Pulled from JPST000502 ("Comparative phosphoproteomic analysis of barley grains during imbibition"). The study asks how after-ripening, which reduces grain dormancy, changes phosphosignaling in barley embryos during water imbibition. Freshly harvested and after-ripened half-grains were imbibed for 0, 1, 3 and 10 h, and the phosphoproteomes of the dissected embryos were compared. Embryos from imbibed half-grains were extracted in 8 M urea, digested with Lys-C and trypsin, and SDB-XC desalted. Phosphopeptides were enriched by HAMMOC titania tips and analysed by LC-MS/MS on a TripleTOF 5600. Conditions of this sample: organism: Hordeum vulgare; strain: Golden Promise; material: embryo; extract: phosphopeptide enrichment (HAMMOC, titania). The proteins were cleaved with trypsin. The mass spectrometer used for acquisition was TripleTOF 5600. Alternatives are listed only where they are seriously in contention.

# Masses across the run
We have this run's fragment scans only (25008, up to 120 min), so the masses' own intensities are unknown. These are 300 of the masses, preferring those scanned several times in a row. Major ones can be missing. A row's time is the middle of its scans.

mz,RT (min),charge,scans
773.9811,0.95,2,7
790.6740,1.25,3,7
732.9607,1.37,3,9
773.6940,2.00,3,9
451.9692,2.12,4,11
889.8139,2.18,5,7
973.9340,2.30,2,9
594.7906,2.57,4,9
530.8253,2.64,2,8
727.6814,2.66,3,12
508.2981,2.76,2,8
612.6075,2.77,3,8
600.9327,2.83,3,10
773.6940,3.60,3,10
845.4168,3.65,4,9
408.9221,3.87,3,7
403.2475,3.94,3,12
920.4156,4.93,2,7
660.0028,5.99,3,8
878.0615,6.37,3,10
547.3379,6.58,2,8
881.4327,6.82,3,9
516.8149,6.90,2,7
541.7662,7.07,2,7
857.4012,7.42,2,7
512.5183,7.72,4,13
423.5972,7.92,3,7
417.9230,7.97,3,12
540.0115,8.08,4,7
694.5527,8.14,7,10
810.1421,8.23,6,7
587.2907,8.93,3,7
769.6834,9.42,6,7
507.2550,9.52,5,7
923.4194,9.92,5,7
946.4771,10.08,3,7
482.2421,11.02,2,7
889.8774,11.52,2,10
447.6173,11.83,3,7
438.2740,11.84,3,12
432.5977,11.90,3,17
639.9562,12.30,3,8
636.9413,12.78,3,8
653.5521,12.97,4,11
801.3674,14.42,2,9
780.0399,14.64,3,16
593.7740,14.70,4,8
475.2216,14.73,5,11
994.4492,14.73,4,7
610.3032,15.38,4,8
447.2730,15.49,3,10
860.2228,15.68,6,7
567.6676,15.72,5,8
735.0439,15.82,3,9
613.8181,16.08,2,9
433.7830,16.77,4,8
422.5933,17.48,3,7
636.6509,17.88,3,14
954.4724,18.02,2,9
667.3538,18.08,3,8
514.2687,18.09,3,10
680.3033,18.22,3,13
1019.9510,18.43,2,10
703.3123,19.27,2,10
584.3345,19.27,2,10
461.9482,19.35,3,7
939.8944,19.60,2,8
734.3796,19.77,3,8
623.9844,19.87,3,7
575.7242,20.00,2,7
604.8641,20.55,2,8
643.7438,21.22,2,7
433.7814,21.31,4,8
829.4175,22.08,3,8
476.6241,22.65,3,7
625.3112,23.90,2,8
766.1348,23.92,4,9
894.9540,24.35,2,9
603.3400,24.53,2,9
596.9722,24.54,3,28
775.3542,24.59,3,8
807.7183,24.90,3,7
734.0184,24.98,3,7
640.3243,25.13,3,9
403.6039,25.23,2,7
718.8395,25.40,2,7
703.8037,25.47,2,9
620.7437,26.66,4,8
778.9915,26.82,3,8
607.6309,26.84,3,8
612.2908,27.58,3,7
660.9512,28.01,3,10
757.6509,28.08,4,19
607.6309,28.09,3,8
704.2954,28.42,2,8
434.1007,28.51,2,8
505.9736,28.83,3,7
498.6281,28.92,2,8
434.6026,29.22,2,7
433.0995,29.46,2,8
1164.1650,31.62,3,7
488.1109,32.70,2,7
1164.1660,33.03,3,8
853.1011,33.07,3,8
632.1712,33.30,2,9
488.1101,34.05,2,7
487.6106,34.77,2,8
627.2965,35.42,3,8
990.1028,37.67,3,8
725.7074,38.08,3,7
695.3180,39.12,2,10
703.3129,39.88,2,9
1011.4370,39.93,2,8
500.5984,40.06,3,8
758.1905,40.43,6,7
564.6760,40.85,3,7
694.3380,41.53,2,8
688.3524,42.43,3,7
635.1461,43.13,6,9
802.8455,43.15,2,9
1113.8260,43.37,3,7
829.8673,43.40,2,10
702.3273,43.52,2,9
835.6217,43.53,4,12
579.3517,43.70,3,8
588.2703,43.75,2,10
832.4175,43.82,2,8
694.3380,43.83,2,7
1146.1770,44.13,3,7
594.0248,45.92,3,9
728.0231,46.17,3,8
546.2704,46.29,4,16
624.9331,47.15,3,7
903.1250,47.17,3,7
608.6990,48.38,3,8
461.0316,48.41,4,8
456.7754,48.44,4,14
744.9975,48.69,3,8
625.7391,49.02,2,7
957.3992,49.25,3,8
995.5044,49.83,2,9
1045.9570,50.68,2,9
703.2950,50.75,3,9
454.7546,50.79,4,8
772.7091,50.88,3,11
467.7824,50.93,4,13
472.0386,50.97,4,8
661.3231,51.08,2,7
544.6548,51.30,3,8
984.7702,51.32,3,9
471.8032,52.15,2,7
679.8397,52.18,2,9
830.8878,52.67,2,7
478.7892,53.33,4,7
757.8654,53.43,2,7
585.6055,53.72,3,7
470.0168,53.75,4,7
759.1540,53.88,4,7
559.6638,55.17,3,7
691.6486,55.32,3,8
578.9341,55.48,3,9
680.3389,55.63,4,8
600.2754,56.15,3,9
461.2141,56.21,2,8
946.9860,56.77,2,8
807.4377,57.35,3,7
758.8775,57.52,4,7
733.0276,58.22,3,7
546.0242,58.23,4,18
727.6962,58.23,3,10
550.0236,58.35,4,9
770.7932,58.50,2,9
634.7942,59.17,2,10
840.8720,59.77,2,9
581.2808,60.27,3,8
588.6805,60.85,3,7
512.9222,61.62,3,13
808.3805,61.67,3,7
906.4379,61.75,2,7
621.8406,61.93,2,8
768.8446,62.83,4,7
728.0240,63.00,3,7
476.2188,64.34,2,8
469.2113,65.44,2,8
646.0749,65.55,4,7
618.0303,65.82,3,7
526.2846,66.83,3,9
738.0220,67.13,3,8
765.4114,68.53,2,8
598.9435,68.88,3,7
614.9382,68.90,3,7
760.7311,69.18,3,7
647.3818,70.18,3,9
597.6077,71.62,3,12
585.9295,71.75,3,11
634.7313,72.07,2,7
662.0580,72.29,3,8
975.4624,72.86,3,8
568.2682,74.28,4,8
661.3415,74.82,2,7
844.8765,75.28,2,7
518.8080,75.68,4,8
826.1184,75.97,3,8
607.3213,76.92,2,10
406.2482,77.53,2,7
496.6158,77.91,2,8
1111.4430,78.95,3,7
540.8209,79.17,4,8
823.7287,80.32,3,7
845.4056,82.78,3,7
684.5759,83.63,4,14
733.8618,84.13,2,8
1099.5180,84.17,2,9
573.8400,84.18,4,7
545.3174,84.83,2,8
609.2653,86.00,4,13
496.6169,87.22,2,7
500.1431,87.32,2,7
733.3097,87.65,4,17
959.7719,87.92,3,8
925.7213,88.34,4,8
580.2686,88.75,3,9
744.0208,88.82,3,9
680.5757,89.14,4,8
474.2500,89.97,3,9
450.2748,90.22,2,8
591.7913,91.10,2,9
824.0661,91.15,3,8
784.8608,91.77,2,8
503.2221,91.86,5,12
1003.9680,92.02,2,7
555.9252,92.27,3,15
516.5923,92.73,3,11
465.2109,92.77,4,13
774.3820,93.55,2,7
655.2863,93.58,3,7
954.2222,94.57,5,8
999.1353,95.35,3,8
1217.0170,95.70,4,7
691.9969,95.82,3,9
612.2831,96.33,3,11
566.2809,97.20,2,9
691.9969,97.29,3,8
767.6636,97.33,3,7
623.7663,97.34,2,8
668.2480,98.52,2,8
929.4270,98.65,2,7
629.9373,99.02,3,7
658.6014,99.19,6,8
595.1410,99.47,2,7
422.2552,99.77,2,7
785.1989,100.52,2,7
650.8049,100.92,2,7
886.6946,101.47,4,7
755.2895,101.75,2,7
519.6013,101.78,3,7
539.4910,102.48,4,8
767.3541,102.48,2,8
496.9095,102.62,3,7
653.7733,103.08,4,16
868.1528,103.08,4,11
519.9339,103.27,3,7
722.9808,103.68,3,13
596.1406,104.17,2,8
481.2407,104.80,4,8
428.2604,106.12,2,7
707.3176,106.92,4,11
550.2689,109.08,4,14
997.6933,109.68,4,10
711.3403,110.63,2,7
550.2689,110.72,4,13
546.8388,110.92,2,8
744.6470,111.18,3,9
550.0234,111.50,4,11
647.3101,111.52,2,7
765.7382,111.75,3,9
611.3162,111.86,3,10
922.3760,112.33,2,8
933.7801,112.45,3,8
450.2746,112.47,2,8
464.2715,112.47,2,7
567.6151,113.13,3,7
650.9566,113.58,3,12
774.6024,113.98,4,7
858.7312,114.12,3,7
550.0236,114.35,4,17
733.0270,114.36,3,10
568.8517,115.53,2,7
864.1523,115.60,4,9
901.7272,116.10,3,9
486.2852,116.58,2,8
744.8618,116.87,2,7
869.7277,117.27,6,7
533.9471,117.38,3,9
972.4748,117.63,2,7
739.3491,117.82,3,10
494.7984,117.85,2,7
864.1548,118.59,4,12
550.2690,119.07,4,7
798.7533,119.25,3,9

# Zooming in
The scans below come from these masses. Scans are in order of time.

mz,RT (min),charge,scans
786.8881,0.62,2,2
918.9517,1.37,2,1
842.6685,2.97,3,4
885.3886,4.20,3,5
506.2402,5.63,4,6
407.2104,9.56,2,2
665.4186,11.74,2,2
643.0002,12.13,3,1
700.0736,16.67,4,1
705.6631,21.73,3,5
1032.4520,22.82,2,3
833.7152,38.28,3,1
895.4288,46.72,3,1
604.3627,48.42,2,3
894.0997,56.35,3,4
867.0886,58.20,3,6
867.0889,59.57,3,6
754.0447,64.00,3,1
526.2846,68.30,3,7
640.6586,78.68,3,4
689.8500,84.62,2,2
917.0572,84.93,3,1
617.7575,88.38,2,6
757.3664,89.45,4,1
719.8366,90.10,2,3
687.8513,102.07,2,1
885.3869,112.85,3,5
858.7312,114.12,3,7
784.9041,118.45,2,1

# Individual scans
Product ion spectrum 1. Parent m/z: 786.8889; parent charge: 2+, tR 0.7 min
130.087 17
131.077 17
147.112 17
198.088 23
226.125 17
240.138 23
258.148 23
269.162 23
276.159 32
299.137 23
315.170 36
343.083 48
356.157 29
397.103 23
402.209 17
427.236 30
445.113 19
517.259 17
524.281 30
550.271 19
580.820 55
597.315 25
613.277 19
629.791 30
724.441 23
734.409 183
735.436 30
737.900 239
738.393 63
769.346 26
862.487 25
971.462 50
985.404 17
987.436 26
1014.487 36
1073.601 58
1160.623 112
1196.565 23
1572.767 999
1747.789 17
Ion assignments:
147.112,y1 +K
276.159,y2 +E
524.281,y4 +FT
734.409,y6 +PL
862.487,y7 +K
315.170,b4
1196.565,b12
130.087,y1-NH3
258.148,y2-H2O
1073.601,y10-H3PO4
1160.623,y11-H3PO4
580.820,y11-H3PO4 2+
198.088,b3-H2O
737.900,precursor-H3PO4 2+
1572.767,precursor
Putative IDs: {"GSAVSAS(ph)AKPLFTEK": "65%", "GSAVS(ph)ASAKPLFTEK": "30%"}
The fragments leave the site open.

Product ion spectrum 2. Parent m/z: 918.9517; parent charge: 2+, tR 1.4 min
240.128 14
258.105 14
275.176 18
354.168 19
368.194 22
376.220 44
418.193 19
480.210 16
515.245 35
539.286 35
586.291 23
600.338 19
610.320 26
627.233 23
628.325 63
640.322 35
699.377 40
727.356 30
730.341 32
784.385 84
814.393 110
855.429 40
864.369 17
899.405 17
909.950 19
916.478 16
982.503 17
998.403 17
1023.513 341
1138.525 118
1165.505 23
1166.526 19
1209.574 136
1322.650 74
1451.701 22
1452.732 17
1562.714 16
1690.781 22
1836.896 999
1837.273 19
Ion assignments:
275.176,y2 +QK
376.220,y3 +T
539.286,y4 +Y
640.322,y5 +T
727.356,y6 +S
784.385,y7 +G
855.429,y8 +A
1023.513,y10 +PA
1138.525,y11 +D
1209.574,y12 +A
1322.650,y13 +L
1451.701,y14 +E
515.245,b5
628.325,b6 +L
699.377,b7 +A
814.393,b8 +D
982.503,b10 +PA
1562.714,b16
1690.781,b17 +Q
368.194,b4-H2O
610.320,b6-H2O
600.338,a6
909.950,precursor-H2O 2+
1836.896,precursor
Putative IDs: {"LGSQELADPAAGSTYTQK": "99%"}

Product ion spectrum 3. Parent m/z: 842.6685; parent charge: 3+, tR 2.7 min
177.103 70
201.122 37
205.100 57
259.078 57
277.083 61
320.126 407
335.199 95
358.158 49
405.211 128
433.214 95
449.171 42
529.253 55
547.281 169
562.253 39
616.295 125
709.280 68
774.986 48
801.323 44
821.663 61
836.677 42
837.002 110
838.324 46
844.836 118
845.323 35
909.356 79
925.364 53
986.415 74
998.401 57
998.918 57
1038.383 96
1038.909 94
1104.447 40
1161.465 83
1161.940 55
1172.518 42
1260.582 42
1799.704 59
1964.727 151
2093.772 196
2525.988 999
Ion assignments:
547.281,y5
986.415,y9
801.323,y16 2+
844.836,y17 2+ +S
909.356,y18 2+ +E
1964.727,y19 +M(ox)
2093.772,y20 +E
1161.465,y22 2+ +DI
205.100,b2 +GF
320.126,b3 +D
433.214,b4 +I
562.253,b5 +E
709.280,b6 +M(ox)
838.324,b7 +E
925.364,b8 +S
1038.909,b20 2+
529.253,y5-H2O
616.295,y6-H3PO4
1260.582,y13-H3PO4
1799.704,y18-H2O
998.401,y20-H3PO4 2+
1038.383,y20-H2O 2+
1104.447,b11-CH4SO
177.103,a2
836.677,precursor-H2O 3+
837.002,precursor-NH3 3+
2525.988,precursor
Putative IDs: {"GFDIEM(ox)ESGDADADAGSKS(ph)PDTSK": "95%"}

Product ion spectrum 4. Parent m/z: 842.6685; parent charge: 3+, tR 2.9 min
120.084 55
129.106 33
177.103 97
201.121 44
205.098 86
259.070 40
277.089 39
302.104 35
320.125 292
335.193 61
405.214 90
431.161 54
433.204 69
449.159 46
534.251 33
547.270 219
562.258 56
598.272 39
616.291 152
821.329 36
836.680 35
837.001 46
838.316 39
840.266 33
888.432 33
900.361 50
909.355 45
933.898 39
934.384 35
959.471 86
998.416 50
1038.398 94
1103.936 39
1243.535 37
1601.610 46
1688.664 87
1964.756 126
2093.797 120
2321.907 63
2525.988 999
Same precursor as scan 3 and at about the same time. Recurring here: scan 3's b3, b4, b5, b7, y5, y18 2+, y19 and y20.
Ion assignments:
335.193,y3 +TSK
547.270,y5 +PD
1243.535,y12
1601.610,y16
1688.664,y17 +S
909.355,y18 2+ +E
1964.756,y19 +M(ox)
2093.797,y20 +E
1103.936,y21 2+ +I
2321.907,y22 +D
205.098,b2 +GF
320.125,b3 +D
433.204,b4 +I
562.258,b5 +E
838.316,b7 +M(ox)E
616.291,y6-H3PO4
888.432,y9-H3PO4
959.471,y10-H3PO4
900.361,y18-H2O 2+
933.898,y19-H3PO4 2+
998.416,y20-H3PO4 2+
1038.398,y20-H2O 2+
177.103,a2
405.214,a4
837.001,precursor-NH3 3+
2525.988,precursor
277.089,internal EM(ox)
Putative IDs: {"GFDIEM(ox)ESGDADADAGSKS(ph)PDTSK": "95%"}

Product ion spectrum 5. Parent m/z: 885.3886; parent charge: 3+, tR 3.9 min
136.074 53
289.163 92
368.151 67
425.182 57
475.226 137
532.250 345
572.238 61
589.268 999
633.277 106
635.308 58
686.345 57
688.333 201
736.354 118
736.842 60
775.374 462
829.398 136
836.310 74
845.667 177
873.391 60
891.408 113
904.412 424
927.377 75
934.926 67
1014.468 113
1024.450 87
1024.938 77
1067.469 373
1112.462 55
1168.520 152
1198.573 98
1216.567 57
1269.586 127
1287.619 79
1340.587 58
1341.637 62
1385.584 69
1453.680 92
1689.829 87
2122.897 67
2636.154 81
Ion assignments:
289.163,y2 +NR
475.226,y4 +GE
532.250,y5 +G
589.268,y6 +G
688.333,y7 +V
775.374,y8 +S
904.412,y9 +E
1067.469,y10 +Y
1168.520,y11 +T
1269.586,y12 +T
1340.587,y13 +A
927.377,b9
1112.462,b11 +GQ
1385.584,b14 +TTA
2122.897,b21
572.238,y6-NH3
368.151,b4-H3PO4
425.182,b5-H3PO4
633.277,b7-H3PO4
829.398,b9-H3PO4
1014.468,b11-H3PO4
1216.567,b13-H3PO4
1287.619,b14-H3PO4
891.408,b18-H3PO4 2+
934.926,b19-H3PO4 2+
1024.450,b20-H2O 2+
1024.938,b20-NH3 2+
136.074,immonium Y
Putative IDs: {"(ac)-S(ph)GAQGAHPVGQTTATTYESVGGGENR": "99%"}

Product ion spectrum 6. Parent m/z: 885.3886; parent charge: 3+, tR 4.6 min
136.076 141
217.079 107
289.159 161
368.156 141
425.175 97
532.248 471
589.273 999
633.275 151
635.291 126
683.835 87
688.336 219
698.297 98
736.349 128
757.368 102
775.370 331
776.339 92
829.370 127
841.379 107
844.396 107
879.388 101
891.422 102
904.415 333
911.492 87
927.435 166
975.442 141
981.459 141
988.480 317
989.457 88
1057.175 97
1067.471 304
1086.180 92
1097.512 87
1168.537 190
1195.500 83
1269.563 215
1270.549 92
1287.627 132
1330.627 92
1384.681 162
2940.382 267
Same precursor as scan 5. Recurring here: scan 5's y5, y6, y7, y8, y9, y10, y11 and y12.
Ion assignments:
289.159,y2 +NR
532.248,y5 +GGE
589.273,y6 +G
688.336,y7 +V
775.370,y8 +S
904.415,y9 +E
1067.471,y10 +Y
1168.537,y11 +T
1269.563,y12 +T
635.291,y12 2+
757.368,y8-H2O
368.156,b4-H3PO4
425.175,b5-H3PO4
633.275,b7-H3PO4
1195.500,b12-H2O
1287.627,b14-H3PO4
891.422,b18-H3PO4 2+
879.388,precursor-H2O 3+
136.076,immonium Y
Putative IDs: {"(ac)-S(ph)GAQGAHPVGQTTATTYESVGGGENR": "90%"}

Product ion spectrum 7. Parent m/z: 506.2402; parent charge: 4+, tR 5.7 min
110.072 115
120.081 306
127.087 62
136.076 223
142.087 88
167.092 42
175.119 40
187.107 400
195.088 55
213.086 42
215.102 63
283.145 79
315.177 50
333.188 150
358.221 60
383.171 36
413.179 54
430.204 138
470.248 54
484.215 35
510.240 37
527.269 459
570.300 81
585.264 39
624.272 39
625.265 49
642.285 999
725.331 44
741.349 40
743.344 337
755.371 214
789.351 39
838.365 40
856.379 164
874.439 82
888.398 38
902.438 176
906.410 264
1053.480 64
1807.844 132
Ion assignments:
175.119,y1 +R
333.188,y3 +GT
470.248,y4 +H
527.269,y5 +G
743.344,y7 +TD
906.410,y8 +Y
1053.480,y9 +F
1807.844,y16
215.102,b2 +DV
741.349,b7
856.379,b8 +D
315.177,y3-H2O
510.240,y5-NH3
625.265,y6-NH3
725.331,y7-H2O
888.398,y8-H2O
838.365,b8-H2O
187.107,a2
167.092,internal GH-CO
195.088,internal GH
213.086,internal DP
430.204,internal GTRD
484.215,internal RDPD
110.072,immonium H
120.081,immonium F
136.076,immonium Y
Putative IDs: {"DVGTRDPDIFYTDGHGTR": "99%"}

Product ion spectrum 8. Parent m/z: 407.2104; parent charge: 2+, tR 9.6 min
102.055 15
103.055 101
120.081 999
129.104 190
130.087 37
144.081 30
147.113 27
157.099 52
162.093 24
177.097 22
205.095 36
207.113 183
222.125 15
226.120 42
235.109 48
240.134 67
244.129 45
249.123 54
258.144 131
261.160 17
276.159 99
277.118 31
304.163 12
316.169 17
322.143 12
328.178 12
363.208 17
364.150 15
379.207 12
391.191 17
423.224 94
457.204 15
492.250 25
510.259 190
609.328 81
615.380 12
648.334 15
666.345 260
Ion assignments:
147.113,y1 +K
276.159,y2 +E
423.224,y3 +F
510.259,y4 +S
609.328,y5 +V
666.345,y6 +G
205.095,b2 +FG
304.163,b3 +V
391.191,b4 +S
129.104,y1-H2O
130.087,y1-NH3
258.144,y2-H2O
492.250,y4-H2O
648.334,y6-H2O
157.099,internal GV
207.113,internal SF-CO
226.120,internal GVS-H2O
235.109,internal SF
244.129,internal GVS
249.123,internal FE-CO
277.118,internal FE
364.150,internal SFE
102.055,immonium E
120.081,immonium F
Putative IDs: {"FGVSFEK": "99%"}

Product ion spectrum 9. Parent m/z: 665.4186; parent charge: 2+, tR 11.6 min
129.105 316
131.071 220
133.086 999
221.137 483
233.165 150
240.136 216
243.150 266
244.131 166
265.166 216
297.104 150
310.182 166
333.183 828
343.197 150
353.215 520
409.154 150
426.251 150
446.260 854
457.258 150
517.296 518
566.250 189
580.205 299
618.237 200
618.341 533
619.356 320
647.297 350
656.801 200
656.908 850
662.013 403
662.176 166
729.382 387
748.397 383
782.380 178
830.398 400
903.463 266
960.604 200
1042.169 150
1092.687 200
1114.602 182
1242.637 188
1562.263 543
Ion assignments: none
Putative IDs: no confident match

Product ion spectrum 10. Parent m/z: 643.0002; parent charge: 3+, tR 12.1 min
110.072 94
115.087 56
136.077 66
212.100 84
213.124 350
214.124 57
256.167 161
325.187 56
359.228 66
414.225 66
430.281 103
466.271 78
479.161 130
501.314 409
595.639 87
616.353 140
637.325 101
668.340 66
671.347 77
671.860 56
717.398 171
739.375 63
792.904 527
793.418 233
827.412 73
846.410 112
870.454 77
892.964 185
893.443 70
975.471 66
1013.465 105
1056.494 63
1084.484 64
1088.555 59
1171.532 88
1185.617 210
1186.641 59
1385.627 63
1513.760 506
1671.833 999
Ion assignments:
430.281,y4
501.314,y5 +A
616.353,y6 +D
717.398,y7 +T
975.471,y9 +EE
1088.555,y10 +L
1185.617,y11 +P
671.347,y12 2+ +R
1513.760,y14 +GD
792.904,y15 2+ +A
1671.833,y16 +S
892.964,y17 2+ +L
256.167,b3 +AAL
827.412,y16-H2O 2+
325.187,b4-H2O
115.087,a2
637.325,precursor-NH3 3+
Putative IDs: {"AALSAGDRPLEETDAAAIR": "99%"}

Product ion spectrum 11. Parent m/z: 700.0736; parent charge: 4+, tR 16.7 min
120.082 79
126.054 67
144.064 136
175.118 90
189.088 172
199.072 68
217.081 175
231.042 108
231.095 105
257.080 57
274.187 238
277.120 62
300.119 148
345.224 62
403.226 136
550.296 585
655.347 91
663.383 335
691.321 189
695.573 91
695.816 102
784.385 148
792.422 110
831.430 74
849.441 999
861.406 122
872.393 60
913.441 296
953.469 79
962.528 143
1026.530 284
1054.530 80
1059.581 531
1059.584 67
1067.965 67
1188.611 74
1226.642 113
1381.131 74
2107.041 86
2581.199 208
Ion assignments:
175.118,y1 +R
274.187,y2 +V
403.226,y3 +E
550.296,y4 +F
663.383,y5 +I
792.422,y6 +E
849.441,y7 +G
962.528,y8 +L
1059.584,y9 +P
1188.611,y10 +E
2107.041,y15
784.385,y17 3+ +ED
2581.199,y19 +TE
217.081,b2 +DT
1067.965,b16 2+
831.430,y7-H2O
199.072,b2-H2O
300.119,b3-H2O
189.088,a2
695.573,precursor-H2O 4+
695.816,precursor-NH3 4+
231.095,internal TE
277.120,internal FE
120.082,immonium F
Putative IDs: {"DTTEEDLRQLC(gsh)EPLGEIFEVR": "75%", "none of these": "25%"}

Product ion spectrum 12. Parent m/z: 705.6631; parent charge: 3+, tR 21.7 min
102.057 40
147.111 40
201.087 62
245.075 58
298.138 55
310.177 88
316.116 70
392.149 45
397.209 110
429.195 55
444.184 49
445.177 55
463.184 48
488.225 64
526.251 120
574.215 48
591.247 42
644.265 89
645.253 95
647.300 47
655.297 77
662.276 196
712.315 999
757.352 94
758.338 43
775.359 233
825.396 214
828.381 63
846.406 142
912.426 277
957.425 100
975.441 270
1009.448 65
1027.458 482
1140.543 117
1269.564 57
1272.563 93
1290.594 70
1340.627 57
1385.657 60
Ion assignments:
147.111,y1 +K
310.177,y2 +Y
397.209,y3 +S
526.251,y4 +E
655.297,y5 +E
712.315,y6 +G
825.396,y7 +L
912.426,y8 +S
1027.458,y9 +D
1140.543,y10 +L
1269.564,y11 +E
1340.627,y12 +A
591.247,b5
662.276,b6 +A
775.359,b7 +I
846.406,b8 +A
975.441,b9 +E
1290.594,b12 +LDS
1009.448,y9-H2O
444.184,b4-H2O
445.177,b4-NH3
574.215,b5-NH3
644.265,b6-H2O
645.253,b6-NH3
757.352,b7-H2O
758.338,b7-NH3
828.381,b8-H2O
957.425,b9-H2O
1272.563,b12-H2O
1385.657,b13-H2O
201.087,internal EA
245.075,internal DE
316.116,internal DEA
392.149,internal FDE
429.195,internal DEAI
463.184,internal AFDE
Putative IDs: {"QAFDEAIAELDSLGEESYK": "99%"}

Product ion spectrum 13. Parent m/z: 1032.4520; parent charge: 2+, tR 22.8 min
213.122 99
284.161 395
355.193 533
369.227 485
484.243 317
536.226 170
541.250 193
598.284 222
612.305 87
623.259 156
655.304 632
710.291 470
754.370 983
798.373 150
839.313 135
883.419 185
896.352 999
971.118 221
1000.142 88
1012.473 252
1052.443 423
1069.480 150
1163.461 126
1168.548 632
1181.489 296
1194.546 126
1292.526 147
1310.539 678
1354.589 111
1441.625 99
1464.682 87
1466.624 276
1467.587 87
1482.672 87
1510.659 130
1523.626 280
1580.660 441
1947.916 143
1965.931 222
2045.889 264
Ion assignments:
369.227,y3 +PPR
536.226,y4 +S(ph)
623.259,y5 +S
710.291,y6 +S
839.313,y7 +E
896.352,y8 +G
1052.443,y10 +GV
1181.489,y11 +E
1310.539,y12 +E
1466.624,y14 +GV
1523.626,y15 +G
1580.660,y16 +G
213.122,b2 +(ac)-AV
284.161,b3 +A
355.193,b4 +A
484.243,b5 +E
598.284,b7 +GG
655.304,b8 +G
754.370,b9 +V
883.419,b10 +E
1012.473,b11 +E
1069.480,b12 +G
1168.548,b13 +V
1354.589,b15 +GE
1441.625,b16 +S
612.305,y6-H3PO4
798.373,y8-H3PO4
1163.461,y11-H2O
1292.526,y12-H2O
1482.672,y16-H3PO4
1510.659,b17-H2O
Putative IDs: {"(ac)-AVAAEGGGVEEGVGESSS(ph)PPR": "98%"}

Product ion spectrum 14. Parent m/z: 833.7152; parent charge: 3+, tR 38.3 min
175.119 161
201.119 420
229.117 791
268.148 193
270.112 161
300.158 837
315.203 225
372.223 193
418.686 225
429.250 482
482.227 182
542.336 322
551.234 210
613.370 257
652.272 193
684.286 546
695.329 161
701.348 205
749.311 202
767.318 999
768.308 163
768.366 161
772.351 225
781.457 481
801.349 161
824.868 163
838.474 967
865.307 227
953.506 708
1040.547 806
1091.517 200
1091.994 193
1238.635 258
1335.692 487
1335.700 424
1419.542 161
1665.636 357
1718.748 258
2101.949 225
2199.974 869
Ion assignments:
315.203,y3 +PAK
372.223,y4 +G
429.250,y5 +G
542.336,y6 +L
613.370,y7 +A
781.457,y9 +PA
838.474,y10 +G
953.506,y11 +D
1040.547,y12 +S
1238.635,y14 +PT
1335.692,y15 +P
1718.748,y18 +SDT(ph)
2199.974,y23
229.117,b2 +DL
300.158,b3 +A
1091.994,y23-NH3 2+
482.227,internal PPTDA
Putative IDs: {"DLAPPTDASDT(ph)PPTSDGPAALGGPAK": "40%", "DLAPPTDAS(ph)DTPPTSDGPAALGGPAK": "40%", "DLAPPT(ph)DASDTPPTSDGPAALGGPAK": "20%"}
The fragments leave the site open.

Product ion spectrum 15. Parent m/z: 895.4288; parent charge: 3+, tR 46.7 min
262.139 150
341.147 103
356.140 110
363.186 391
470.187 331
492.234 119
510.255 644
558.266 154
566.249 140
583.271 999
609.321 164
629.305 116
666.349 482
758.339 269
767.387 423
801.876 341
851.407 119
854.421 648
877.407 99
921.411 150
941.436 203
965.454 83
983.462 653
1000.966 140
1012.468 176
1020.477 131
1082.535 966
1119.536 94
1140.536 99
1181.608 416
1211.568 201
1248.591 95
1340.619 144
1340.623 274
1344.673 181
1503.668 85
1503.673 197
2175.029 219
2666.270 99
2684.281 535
Ion assignments:
262.139,y2 +DK
363.186,y3 +T
510.255,y4 +F
609.321,y5 +V
666.349,y6 +G
767.387,y7 +T
854.421,y8 +S
983.462,y9 +E
492.234,y9 2+
1082.535,y10 +V
1181.608,y11 +V
1344.673,y12 +Y
341.147,b3 +NPE
470.187,b4 +E
583.271,b5 +I
941.436,b8 +PW(kyn)A
1012.468,b9 +A
1140.536,b11 +AG
1211.568,b12 +A
1340.619,b13 +E
1503.673,b14 +Y
2175.029,b21
965.454,y9-H2O
566.249,b5-NH3
2684.281,precursor
558.266,internal PW(kyn)AAAG
Putative IDs: {"NPEEIPW(kyn)AAAGAEYVVESTGVFTDK": "85%", "none of these": "15%"}

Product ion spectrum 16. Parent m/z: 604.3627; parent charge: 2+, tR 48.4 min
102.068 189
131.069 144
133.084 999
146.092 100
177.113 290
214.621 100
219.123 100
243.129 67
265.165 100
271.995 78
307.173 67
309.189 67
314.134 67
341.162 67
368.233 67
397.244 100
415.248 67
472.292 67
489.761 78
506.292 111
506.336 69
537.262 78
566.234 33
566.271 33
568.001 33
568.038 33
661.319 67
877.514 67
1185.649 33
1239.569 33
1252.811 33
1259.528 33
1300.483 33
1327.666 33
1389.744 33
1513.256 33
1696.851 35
Ion assignments: none
Putative IDs: no reliable match

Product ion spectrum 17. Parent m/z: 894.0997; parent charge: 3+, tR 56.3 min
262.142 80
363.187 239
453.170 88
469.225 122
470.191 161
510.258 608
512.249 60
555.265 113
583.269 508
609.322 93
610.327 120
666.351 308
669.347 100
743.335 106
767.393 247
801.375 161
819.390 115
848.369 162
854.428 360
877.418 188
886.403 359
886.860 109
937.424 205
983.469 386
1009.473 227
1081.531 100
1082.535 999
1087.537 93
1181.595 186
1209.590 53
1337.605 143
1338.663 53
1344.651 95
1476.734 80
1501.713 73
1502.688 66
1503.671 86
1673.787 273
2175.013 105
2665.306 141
Compared with scan 15, this peptide measures about 3.99 Da lighter. The peaks in common include scan 15's y5, y6, y7, y8, y9, y10, y11 and y12.
Ion assignments:
262.142,y2 +DK
363.187,y3 +T
510.258,y4 +F
609.322,y5 +V
666.351,y6 +G
767.393,y7 +T
854.428,y8 +S
983.469,y9 +E
1082.535,y10 +V
1181.595,y11 +V
1344.651,y12 +Y
801.375,y15 2+ +GAE
470.191,b4
583.269,b5 +I
937.424,b8 +PWA
453.170,b4-NH3
469.225,internal PEEI
Putative IDs: {"NPEEIPWAAAGAEYVVESTGVFTDK": "99%"}

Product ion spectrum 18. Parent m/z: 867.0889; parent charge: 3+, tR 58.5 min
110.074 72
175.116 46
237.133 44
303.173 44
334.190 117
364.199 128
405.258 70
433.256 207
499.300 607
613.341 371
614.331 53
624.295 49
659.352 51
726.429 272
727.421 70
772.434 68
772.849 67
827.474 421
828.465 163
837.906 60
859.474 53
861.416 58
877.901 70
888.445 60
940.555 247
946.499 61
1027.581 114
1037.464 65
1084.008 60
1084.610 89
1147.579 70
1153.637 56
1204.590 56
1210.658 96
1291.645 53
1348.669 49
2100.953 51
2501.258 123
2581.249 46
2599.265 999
Ion assignments:
175.116,y1 +R
303.173,y2 +Q
499.300,y4 +PV
613.341,y5 +N
726.429,y6 +L
827.474,y7 +T
940.555,y8 +L
1027.581,y9 +S
1084.610,y10 +G
1084.008,y22 2+
334.190,b3 +PVH
433.256,b4 +V
659.352,b6 +PE
772.434,b7 +L
859.474,b8 +S
946.499,b9 +S
1147.579,b12 +GGS
1204.590,b13 +G
1291.645,b14 +S
1348.669,b15 +G
2100.953,b22
1153.637,y11-H3PO4
1210.658,y12-H3PO4
837.906,b19-H3PO4 2+
877.901,b19-H2O 2+
888.445,b20-H3PO4 2+
405.258,a4
861.416,precursor-NH3 3+
2599.265,precursor
237.133,internal VH
110.074,immonium H
Putative IDs: {"PVHVPELSSGGSGSGS(ph)GSLTLNPVQR": "95%"}

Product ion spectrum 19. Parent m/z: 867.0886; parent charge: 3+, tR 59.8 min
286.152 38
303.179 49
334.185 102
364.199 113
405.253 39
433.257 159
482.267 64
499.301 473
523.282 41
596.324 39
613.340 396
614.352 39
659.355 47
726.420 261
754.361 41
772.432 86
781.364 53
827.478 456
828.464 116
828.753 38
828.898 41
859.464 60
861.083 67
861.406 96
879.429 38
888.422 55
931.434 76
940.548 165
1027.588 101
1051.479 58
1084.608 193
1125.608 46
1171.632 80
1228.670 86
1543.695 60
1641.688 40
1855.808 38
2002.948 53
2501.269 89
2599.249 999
Ion assignments:
303.179,y2 +QR
499.301,y4 +PV
613.340,y5 +N
726.420,y6 +L
827.478,y7 +T
940.548,y8 +L
1027.588,y9 +S
1084.608,y10 +G
1171.632,y11 +S
1228.670,y12 +G
334.185,b3 +PVH
433.257,b4 +V
659.355,b6 +PE
772.432,b7 +L
859.464,b8 +S
286.152,y2-NH3
482.267,y4-NH3
596.324,y5-NH3
1641.688,b18-H2O
781.364,b18-H3PO4 2+
1855.808,b20-H2O
888.422,b20-H3PO4 2+
2002.948,b22-H3PO4
861.083,precursor-H2O 3+
861.406,precursor-NH3 3+
2599.249,precursor
Putative IDs: {"PVHVPELSSGGS(ph)GSGSGSLTLNPVQR": "35%", "PVHVPELSS(ph)GGSGSGSGSLTLNPVQR": "30%", "PVHVPELSSGGSGS(ph)GSGSLTLNPVQR": "30%"}
The fragments leave the site open.

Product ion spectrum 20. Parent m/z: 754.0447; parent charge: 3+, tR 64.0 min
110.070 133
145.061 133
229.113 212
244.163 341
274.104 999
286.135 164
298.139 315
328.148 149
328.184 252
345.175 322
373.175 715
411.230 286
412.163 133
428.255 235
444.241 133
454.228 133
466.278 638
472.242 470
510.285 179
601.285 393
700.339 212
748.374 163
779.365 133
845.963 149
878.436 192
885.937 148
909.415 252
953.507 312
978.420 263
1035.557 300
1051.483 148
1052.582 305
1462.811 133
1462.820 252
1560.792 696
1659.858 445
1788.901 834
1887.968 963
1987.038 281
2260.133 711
Ion assignments:
244.163,y2 +PK
428.255,y4 +PS
909.415,y8
1051.483,y10 +AA
1560.792,y15
1659.858,y16 +V
1788.901,y17 +E
1887.968,y18 +V
1987.038,y19 +V
145.061,b2 +SG
274.104,b3 +E
373.175,b4 +V
472.242,b5 +V
601.285,b6 +E
700.339,b7 +V
411.230,y4-NH3
953.507,y10-H3PO4
1052.582,y11-H3PO4
1462.811,y15-H3PO4
845.963,y17-H3PO4 2+
885.937,y17-H2O 2+
454.228,b5-H2O
748.374,precursor-NH3 3+
2260.133,precursor
298.139,internal PAE
Putative IDs: {"SGEVVEVPAELVAAGSRT(ph)PSPK": "50%", "SGEVVEVPAELVAAGS(ph)RTPSPK": "35%", "SGEVVEVPAELVAAGSRTPS(ph)PK": "15%"}
The fragments leave the site open.

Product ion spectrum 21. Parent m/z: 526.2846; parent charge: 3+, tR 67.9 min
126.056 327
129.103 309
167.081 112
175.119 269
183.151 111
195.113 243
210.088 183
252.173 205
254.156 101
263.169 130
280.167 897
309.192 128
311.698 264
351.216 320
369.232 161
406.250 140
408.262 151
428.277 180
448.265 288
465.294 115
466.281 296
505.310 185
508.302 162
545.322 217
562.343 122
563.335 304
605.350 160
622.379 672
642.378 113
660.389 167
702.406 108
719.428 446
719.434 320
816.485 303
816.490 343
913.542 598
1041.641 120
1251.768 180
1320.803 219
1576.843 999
Ion assignments:
175.119,y1 +R
428.277,y3 +PR
263.169,y4 2+ +P
622.379,y5 +P
311.698,y5 2+
719.434,y6 +P
816.485,y7 +P
913.542,y8 +P
1041.641,y9 +K
1251.768,y11 +PL
508.302,y4-NH3
605.350,y5-NH3
702.406,y6-NH3
1320.803,y12-H3PO4
1576.843,precursor
351.216,internal PPR
448.265,internal PPPR
545.322,internal PPPPR
642.378,internal PPPPPR
Putative IDs: {"ASS(ph)PLKPPPPPPRR": "80%", "AS(ph)SPLKPPPPPPRR": "20%"}
The fragments leave the site open.

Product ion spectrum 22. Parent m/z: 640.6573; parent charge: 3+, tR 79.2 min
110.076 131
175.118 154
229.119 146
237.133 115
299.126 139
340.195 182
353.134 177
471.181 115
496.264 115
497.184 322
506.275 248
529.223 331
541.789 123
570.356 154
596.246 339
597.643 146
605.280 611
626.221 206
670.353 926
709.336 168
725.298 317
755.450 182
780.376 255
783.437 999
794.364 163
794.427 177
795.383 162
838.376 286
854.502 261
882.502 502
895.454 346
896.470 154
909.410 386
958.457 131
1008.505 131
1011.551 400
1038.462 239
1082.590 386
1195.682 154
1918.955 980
Ion assignments:
626.221,y3 +C(gsh)AK
725.298,y4 +V
838.376,y5 +L
909.410,y6 +A
1038.462,y7 +E
670.353,b6
783.437,b7 +I
882.502,b8 +V
1011.551,b9 +E
506.275,b9 2+
1082.590,b10 +A
541.789,b10 2+
1195.682,b11 +L
229.119,internal VE
Putative IDs: {"SSLRPEIVEALVC(gsh)AK": "85%", "none of these": "15%"}

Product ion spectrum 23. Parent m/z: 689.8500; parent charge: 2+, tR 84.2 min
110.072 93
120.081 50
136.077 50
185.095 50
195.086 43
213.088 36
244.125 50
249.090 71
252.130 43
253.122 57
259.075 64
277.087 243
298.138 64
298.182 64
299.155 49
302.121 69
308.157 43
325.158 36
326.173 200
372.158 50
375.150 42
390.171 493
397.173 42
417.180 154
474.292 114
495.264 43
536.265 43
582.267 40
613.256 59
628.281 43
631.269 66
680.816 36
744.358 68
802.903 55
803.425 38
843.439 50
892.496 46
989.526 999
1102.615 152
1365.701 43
Ion assignments:
474.292,y4
989.526,y8
495.264,y8 2+
1102.615,y9 +L
277.087,b2 +M(ox)E
390.171,b3 +L
213.088,b2-CH4SO
259.075,b2-H2O
326.173,b3-CH4SO
372.158,b3-H2O
249.090,a2
631.269,internal PEW(kyn)VD
744.358,internal PEW(kyn)VDI
Putative IDs: {"M(ox)ELPEW(kyn)VDIVK": "35%", "none of these": "65%"}

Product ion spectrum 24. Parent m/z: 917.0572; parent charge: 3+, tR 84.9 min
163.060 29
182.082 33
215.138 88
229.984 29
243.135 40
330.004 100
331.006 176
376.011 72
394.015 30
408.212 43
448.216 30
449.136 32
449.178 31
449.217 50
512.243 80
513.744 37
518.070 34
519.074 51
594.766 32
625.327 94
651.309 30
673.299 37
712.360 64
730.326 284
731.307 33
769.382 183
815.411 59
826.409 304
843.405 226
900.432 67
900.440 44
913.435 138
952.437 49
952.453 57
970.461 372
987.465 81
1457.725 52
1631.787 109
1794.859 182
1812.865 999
Ion assignments: none
Putative IDs: unassigned

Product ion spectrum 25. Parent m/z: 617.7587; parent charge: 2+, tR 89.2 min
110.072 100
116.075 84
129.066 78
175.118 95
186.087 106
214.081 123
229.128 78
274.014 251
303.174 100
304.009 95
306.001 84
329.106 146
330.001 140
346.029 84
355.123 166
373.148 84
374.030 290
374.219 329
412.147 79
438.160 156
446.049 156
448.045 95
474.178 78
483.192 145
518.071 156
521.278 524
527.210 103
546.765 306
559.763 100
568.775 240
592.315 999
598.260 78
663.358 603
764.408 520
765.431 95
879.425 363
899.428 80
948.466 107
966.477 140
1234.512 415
Ion assignments:
175.118,y1 +R
303.174,y3 +GA
374.219,y4 +A
521.278,y5 +F
592.315,y6 +A
663.358,y7 +A
764.408,y8 +T
879.425,y9 +D
966.477,y10 +S
229.128,y2-NH3
948.466,y10-H2O
474.178,b5-H3PO4
568.775,precursor-H3PO4 2+
1234.512,precursor
129.066,internal AG
Putative IDs: {"TS(ph)SDTAAFAGAR": "45%", "T(ph)SSDTAAFAGAR": "40%", "TSS(ph)DTAAFAGAR": "10%"}
The fragments leave the site open.

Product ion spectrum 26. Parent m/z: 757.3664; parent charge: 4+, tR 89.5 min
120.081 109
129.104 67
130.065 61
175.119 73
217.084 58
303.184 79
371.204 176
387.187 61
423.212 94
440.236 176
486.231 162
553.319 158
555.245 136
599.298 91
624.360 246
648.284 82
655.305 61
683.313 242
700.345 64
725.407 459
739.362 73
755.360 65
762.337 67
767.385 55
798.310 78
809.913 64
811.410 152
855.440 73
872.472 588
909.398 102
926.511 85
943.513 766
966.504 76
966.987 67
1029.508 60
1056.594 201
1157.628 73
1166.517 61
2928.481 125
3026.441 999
Ion assignments:
175.119,y1 +R
440.236,y3 +HQ
553.319,y4 +L
624.360,y5 +A
725.407,y6 +T
872.472,y7 +F
943.513,y8 +A
1056.594,y9 +I
1157.628,y10 +T
809.913,y15 2+
966.504,y18 2+ +AEL
371.204,b3 +RVD
486.231,b4 +D
909.398,b7 +S(ph)QK
1166.517,b9 +WA
648.284,b10 2+ +E
762.337,b12 2+ +LD
423.212,y3-NH3
855.440,y7-NH3
120.081,b2-NH3 2+
555.245,b5-H3PO4
683.313,b6-H3PO4
811.410,b7-H3PO4
3026.441,precursor
217.084,internal DT
387.187,internal LDTG
Putative IDs: {"RVDDS(ph)QKWAELDTGSTTIAFTALHQR": "99%"}

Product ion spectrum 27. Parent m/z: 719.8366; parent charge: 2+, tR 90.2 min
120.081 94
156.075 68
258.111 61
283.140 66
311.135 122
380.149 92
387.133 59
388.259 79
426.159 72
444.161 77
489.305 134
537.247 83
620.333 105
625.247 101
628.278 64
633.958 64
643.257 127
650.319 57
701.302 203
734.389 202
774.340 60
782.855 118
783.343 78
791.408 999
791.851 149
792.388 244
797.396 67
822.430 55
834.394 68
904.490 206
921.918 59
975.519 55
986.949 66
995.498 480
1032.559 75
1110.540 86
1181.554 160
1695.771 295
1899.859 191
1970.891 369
Ion assignments:
156.075,y1 +H
537.247,y4 +YFA
650.319,y5 +L
797.396,y6 +F
995.498,y8 +PT
1110.540,y9 +D
1181.554,y10 +A
258.111,b3 +EGA
311.135,b4-H2O
426.159,b5-H2O
120.081,immonium F
Putative IDs: {"EGAADPTFLYFAH": "99%"}

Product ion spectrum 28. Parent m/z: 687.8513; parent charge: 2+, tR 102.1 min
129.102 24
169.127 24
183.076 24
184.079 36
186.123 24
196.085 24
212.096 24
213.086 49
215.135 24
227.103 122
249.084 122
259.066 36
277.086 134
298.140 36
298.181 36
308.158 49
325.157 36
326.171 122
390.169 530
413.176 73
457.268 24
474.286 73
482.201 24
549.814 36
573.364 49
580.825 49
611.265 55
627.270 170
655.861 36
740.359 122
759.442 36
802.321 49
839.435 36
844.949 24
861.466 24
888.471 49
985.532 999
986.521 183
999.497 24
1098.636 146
Ion assignments:
474.286,y4
573.364,y5 +V
759.442,y6 +W
888.471,y7 +E
985.532,y8 +P
1098.636,y9 +L
549.814,y9 2+
277.086,b2 +M(ox)E
390.169,b3 +L
129.102,y1-H2O
457.268,y4-NH3
213.086,b2-CH4SO
326.171,b3-CH4SO
227.103,internal PE
740.359,internal PEWVDI
Putative IDs: {"M(ox)ELPEWVDIVK": "99%"}

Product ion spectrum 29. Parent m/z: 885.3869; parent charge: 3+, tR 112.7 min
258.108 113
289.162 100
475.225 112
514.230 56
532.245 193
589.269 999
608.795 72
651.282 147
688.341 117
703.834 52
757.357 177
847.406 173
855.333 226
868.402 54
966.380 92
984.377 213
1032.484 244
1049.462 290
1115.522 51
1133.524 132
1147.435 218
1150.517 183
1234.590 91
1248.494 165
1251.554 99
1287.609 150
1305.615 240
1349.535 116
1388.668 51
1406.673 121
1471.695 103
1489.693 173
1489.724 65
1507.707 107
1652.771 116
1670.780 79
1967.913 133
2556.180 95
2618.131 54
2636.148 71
The same precursor as scan 5, but 109 min later. A modification may sit on another residue here, which would move the fragments between the two sites. Recurring here: that scan's y2, y4, y5, y6 and y7.
Ion assignments:
289.162,y2 +NR
475.225,y4 +GE
532.245,y5 +G
589.269,y6 +G
688.341,y7 +V
855.333,y8 +S(ph)
984.377,y9 +E
1147.435,y10 +Y
1248.494,y11 +T
1349.535,y12 +T
258.108,b3 +(ac)-SGA
514.230,b6 +QGA
651.282,b7 +H
847.406,b9 +PV
1032.484,b11 +GQ
1133.524,b12 +T
1234.590,b13 +T
1305.615,b14 +A
1406.673,b15 +T
703.834,b15 2+
1507.707,b16 +T
1670.780,b17 +Y
757.357,y8-H3PO4
966.380,y9-H2O
1049.462,y10-H3PO4
1150.517,y11-H3PO4
1251.554,y12-H3PO4
1115.522,b12-H2O
608.795,b13-H2O 2+
1287.609,b14-H2O
1388.668,b15-H2O
1489.693,b16-H2O
1652.771,b17-H2O
1967.913,b20-H3PO4
Putative IDs: {"(ac)-SGAQGAHPVGQTTATTYES(ph)VGGGENR": "99%"}

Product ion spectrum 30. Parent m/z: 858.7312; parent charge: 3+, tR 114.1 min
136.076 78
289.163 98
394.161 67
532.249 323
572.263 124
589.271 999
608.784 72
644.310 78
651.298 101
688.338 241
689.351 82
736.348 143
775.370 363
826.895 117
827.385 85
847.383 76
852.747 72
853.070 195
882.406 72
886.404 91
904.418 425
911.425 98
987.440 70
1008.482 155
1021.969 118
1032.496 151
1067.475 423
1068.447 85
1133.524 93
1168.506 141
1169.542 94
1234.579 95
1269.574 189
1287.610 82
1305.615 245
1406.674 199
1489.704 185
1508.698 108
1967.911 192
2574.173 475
Compared with scan 29, this peptide measures about 79.97 Da lighter. Recurring here: that scan's b12, b13, b14, b15, y2, y5, y6 and y7. Shifted by that mass: scan 29's y8 to 775.370, y10 to 1067.475, y11 to 1168.506, y12 to 1269.574.
Ion assignments:
289.163,y2 +NR
532.249,y5 +GGE
589.271,y6 +G
688.338,y7 +V
775.370,y8 +S
1067.475,y10 +YE
1168.506,y11 +T
1269.574,y12 +T
904.418,b10
1032.496,b11 +Q
1133.524,b12 +T
1234.579,b13 +T
1305.615,b14 +A
1406.674,b15 +T
1021.969,b21 2+
886.404,b10-H2O
608.784,b13-H2O 2+
1287.610,b14-H2O
644.310,b14-H2O 2+
1489.704,b16-H2O
826.895,b17-H2O 2+
827.385,b17-NH3 2+
1967.911,b20-H2O
853.070,precursor-NH3 3+
2574.173,precursor
394.161,internal TYE
136.076,immonium Y
Putative IDs: {"(ac)-SGAQGAHPVGQTTATTYESVGGGENR": "90%"}

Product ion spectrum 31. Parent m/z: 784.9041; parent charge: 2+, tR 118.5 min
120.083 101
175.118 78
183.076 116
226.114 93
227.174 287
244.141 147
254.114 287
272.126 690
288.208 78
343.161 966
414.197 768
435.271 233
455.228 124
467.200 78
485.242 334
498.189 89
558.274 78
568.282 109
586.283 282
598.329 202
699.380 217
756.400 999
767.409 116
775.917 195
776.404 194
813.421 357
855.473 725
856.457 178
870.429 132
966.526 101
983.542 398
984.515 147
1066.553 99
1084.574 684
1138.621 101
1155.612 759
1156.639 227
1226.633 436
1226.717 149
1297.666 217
Ion assignments:
175.118,y1 +R
288.208,y2 +L
435.271,y3 +F
598.329,y4 +Y
699.380,y5 +T
756.400,y6 +G
855.473,y7 +V
983.542,y8 +Q
1084.574,y9 +T
1155.612,y10 +A
1226.633,y11 +A
1297.666,y12 +A
272.126,b3 +(ac)-ASA
343.161,b4 +A
414.197,b5 +A
485.242,b6 +A
586.283,b7 +T
813.421,b9 +QV
870.429,b10 +G
1066.553,y9-H2O
183.076,b2-H2O
254.114,b3-H2O
568.282,b7-H2O
776.404,precursor-NH3 2+
120.083,immonium F
Putative IDs: {"(ac)-ASAAAATQVGTYFLR": "99%"}

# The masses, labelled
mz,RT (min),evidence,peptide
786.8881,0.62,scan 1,GSAVSAS(ph)AKPLFTEK (site uncertain)
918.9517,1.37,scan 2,LGSQELADPAAGSTYTQK
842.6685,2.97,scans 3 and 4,GFDIEM(ox)ESGDADADAGSKS(ph)PDTSK
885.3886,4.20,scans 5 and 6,(ac)-S(ph)GAQGAHPVGQTTATTYESVGGGENR
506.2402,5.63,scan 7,DVGTRDPDIFYTDGHGTR
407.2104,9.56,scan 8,FGVSFEK
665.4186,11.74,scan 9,unlabelled
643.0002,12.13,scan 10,AALSAGDRPLEETDAAAIR
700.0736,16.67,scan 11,DTTEEDLRQLC(gsh)EPLGEIFEVR (uncertain)
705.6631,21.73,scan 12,QAFDEAIAELDSLGEESYK
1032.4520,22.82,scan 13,(ac)-AVAAEGGGVEEGVGESSS(ph)PPR
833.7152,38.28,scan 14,DLAPPTDASDT(ph)PPTSDGPAALGGPAK (site uncertain)
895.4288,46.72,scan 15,NPEEIPW(kyn)AAAGAEYVVESTGVFTDK
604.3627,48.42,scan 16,unlabelled
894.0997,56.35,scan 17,NPEEIPWAAAGAEYVVESTGVFTDK
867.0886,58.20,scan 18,PVHVPELSSGGSGSGS(ph)GSLTLNPVQR
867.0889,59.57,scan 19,PVHVPELSSGGS(ph)GSGSGSLTLNPVQR (site uncertain)
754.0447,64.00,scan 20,SGEVVEVPAELVAAGSRT(ph)PSPK (site uncertain)
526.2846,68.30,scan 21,ASS(ph)PLKPPPPPPRR (site uncertain)
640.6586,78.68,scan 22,SSLRPEIVEALVC(gsh)AK
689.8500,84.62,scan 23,M(ox)ELPEW(kyn)VDIVK (only a guess)
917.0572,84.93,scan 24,unlabelled
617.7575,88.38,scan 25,TS(ph)SDTAAFAGAR (site uncertain)
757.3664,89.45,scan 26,RVDDS(ph)QKWAELDTGSTTIAFTALHQR
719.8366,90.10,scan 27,EGAADPTFLYFAH
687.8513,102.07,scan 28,M(ox)ELPEWVDIVK
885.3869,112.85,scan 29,(ac)-SGAQGAHPVGQTTATTYES(ph)VGGGENR
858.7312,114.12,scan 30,(ac)-SGAQGAHPVGQTTATTYESVGGGENR
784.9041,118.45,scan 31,(ac)-ASAAAATQVGTYFLR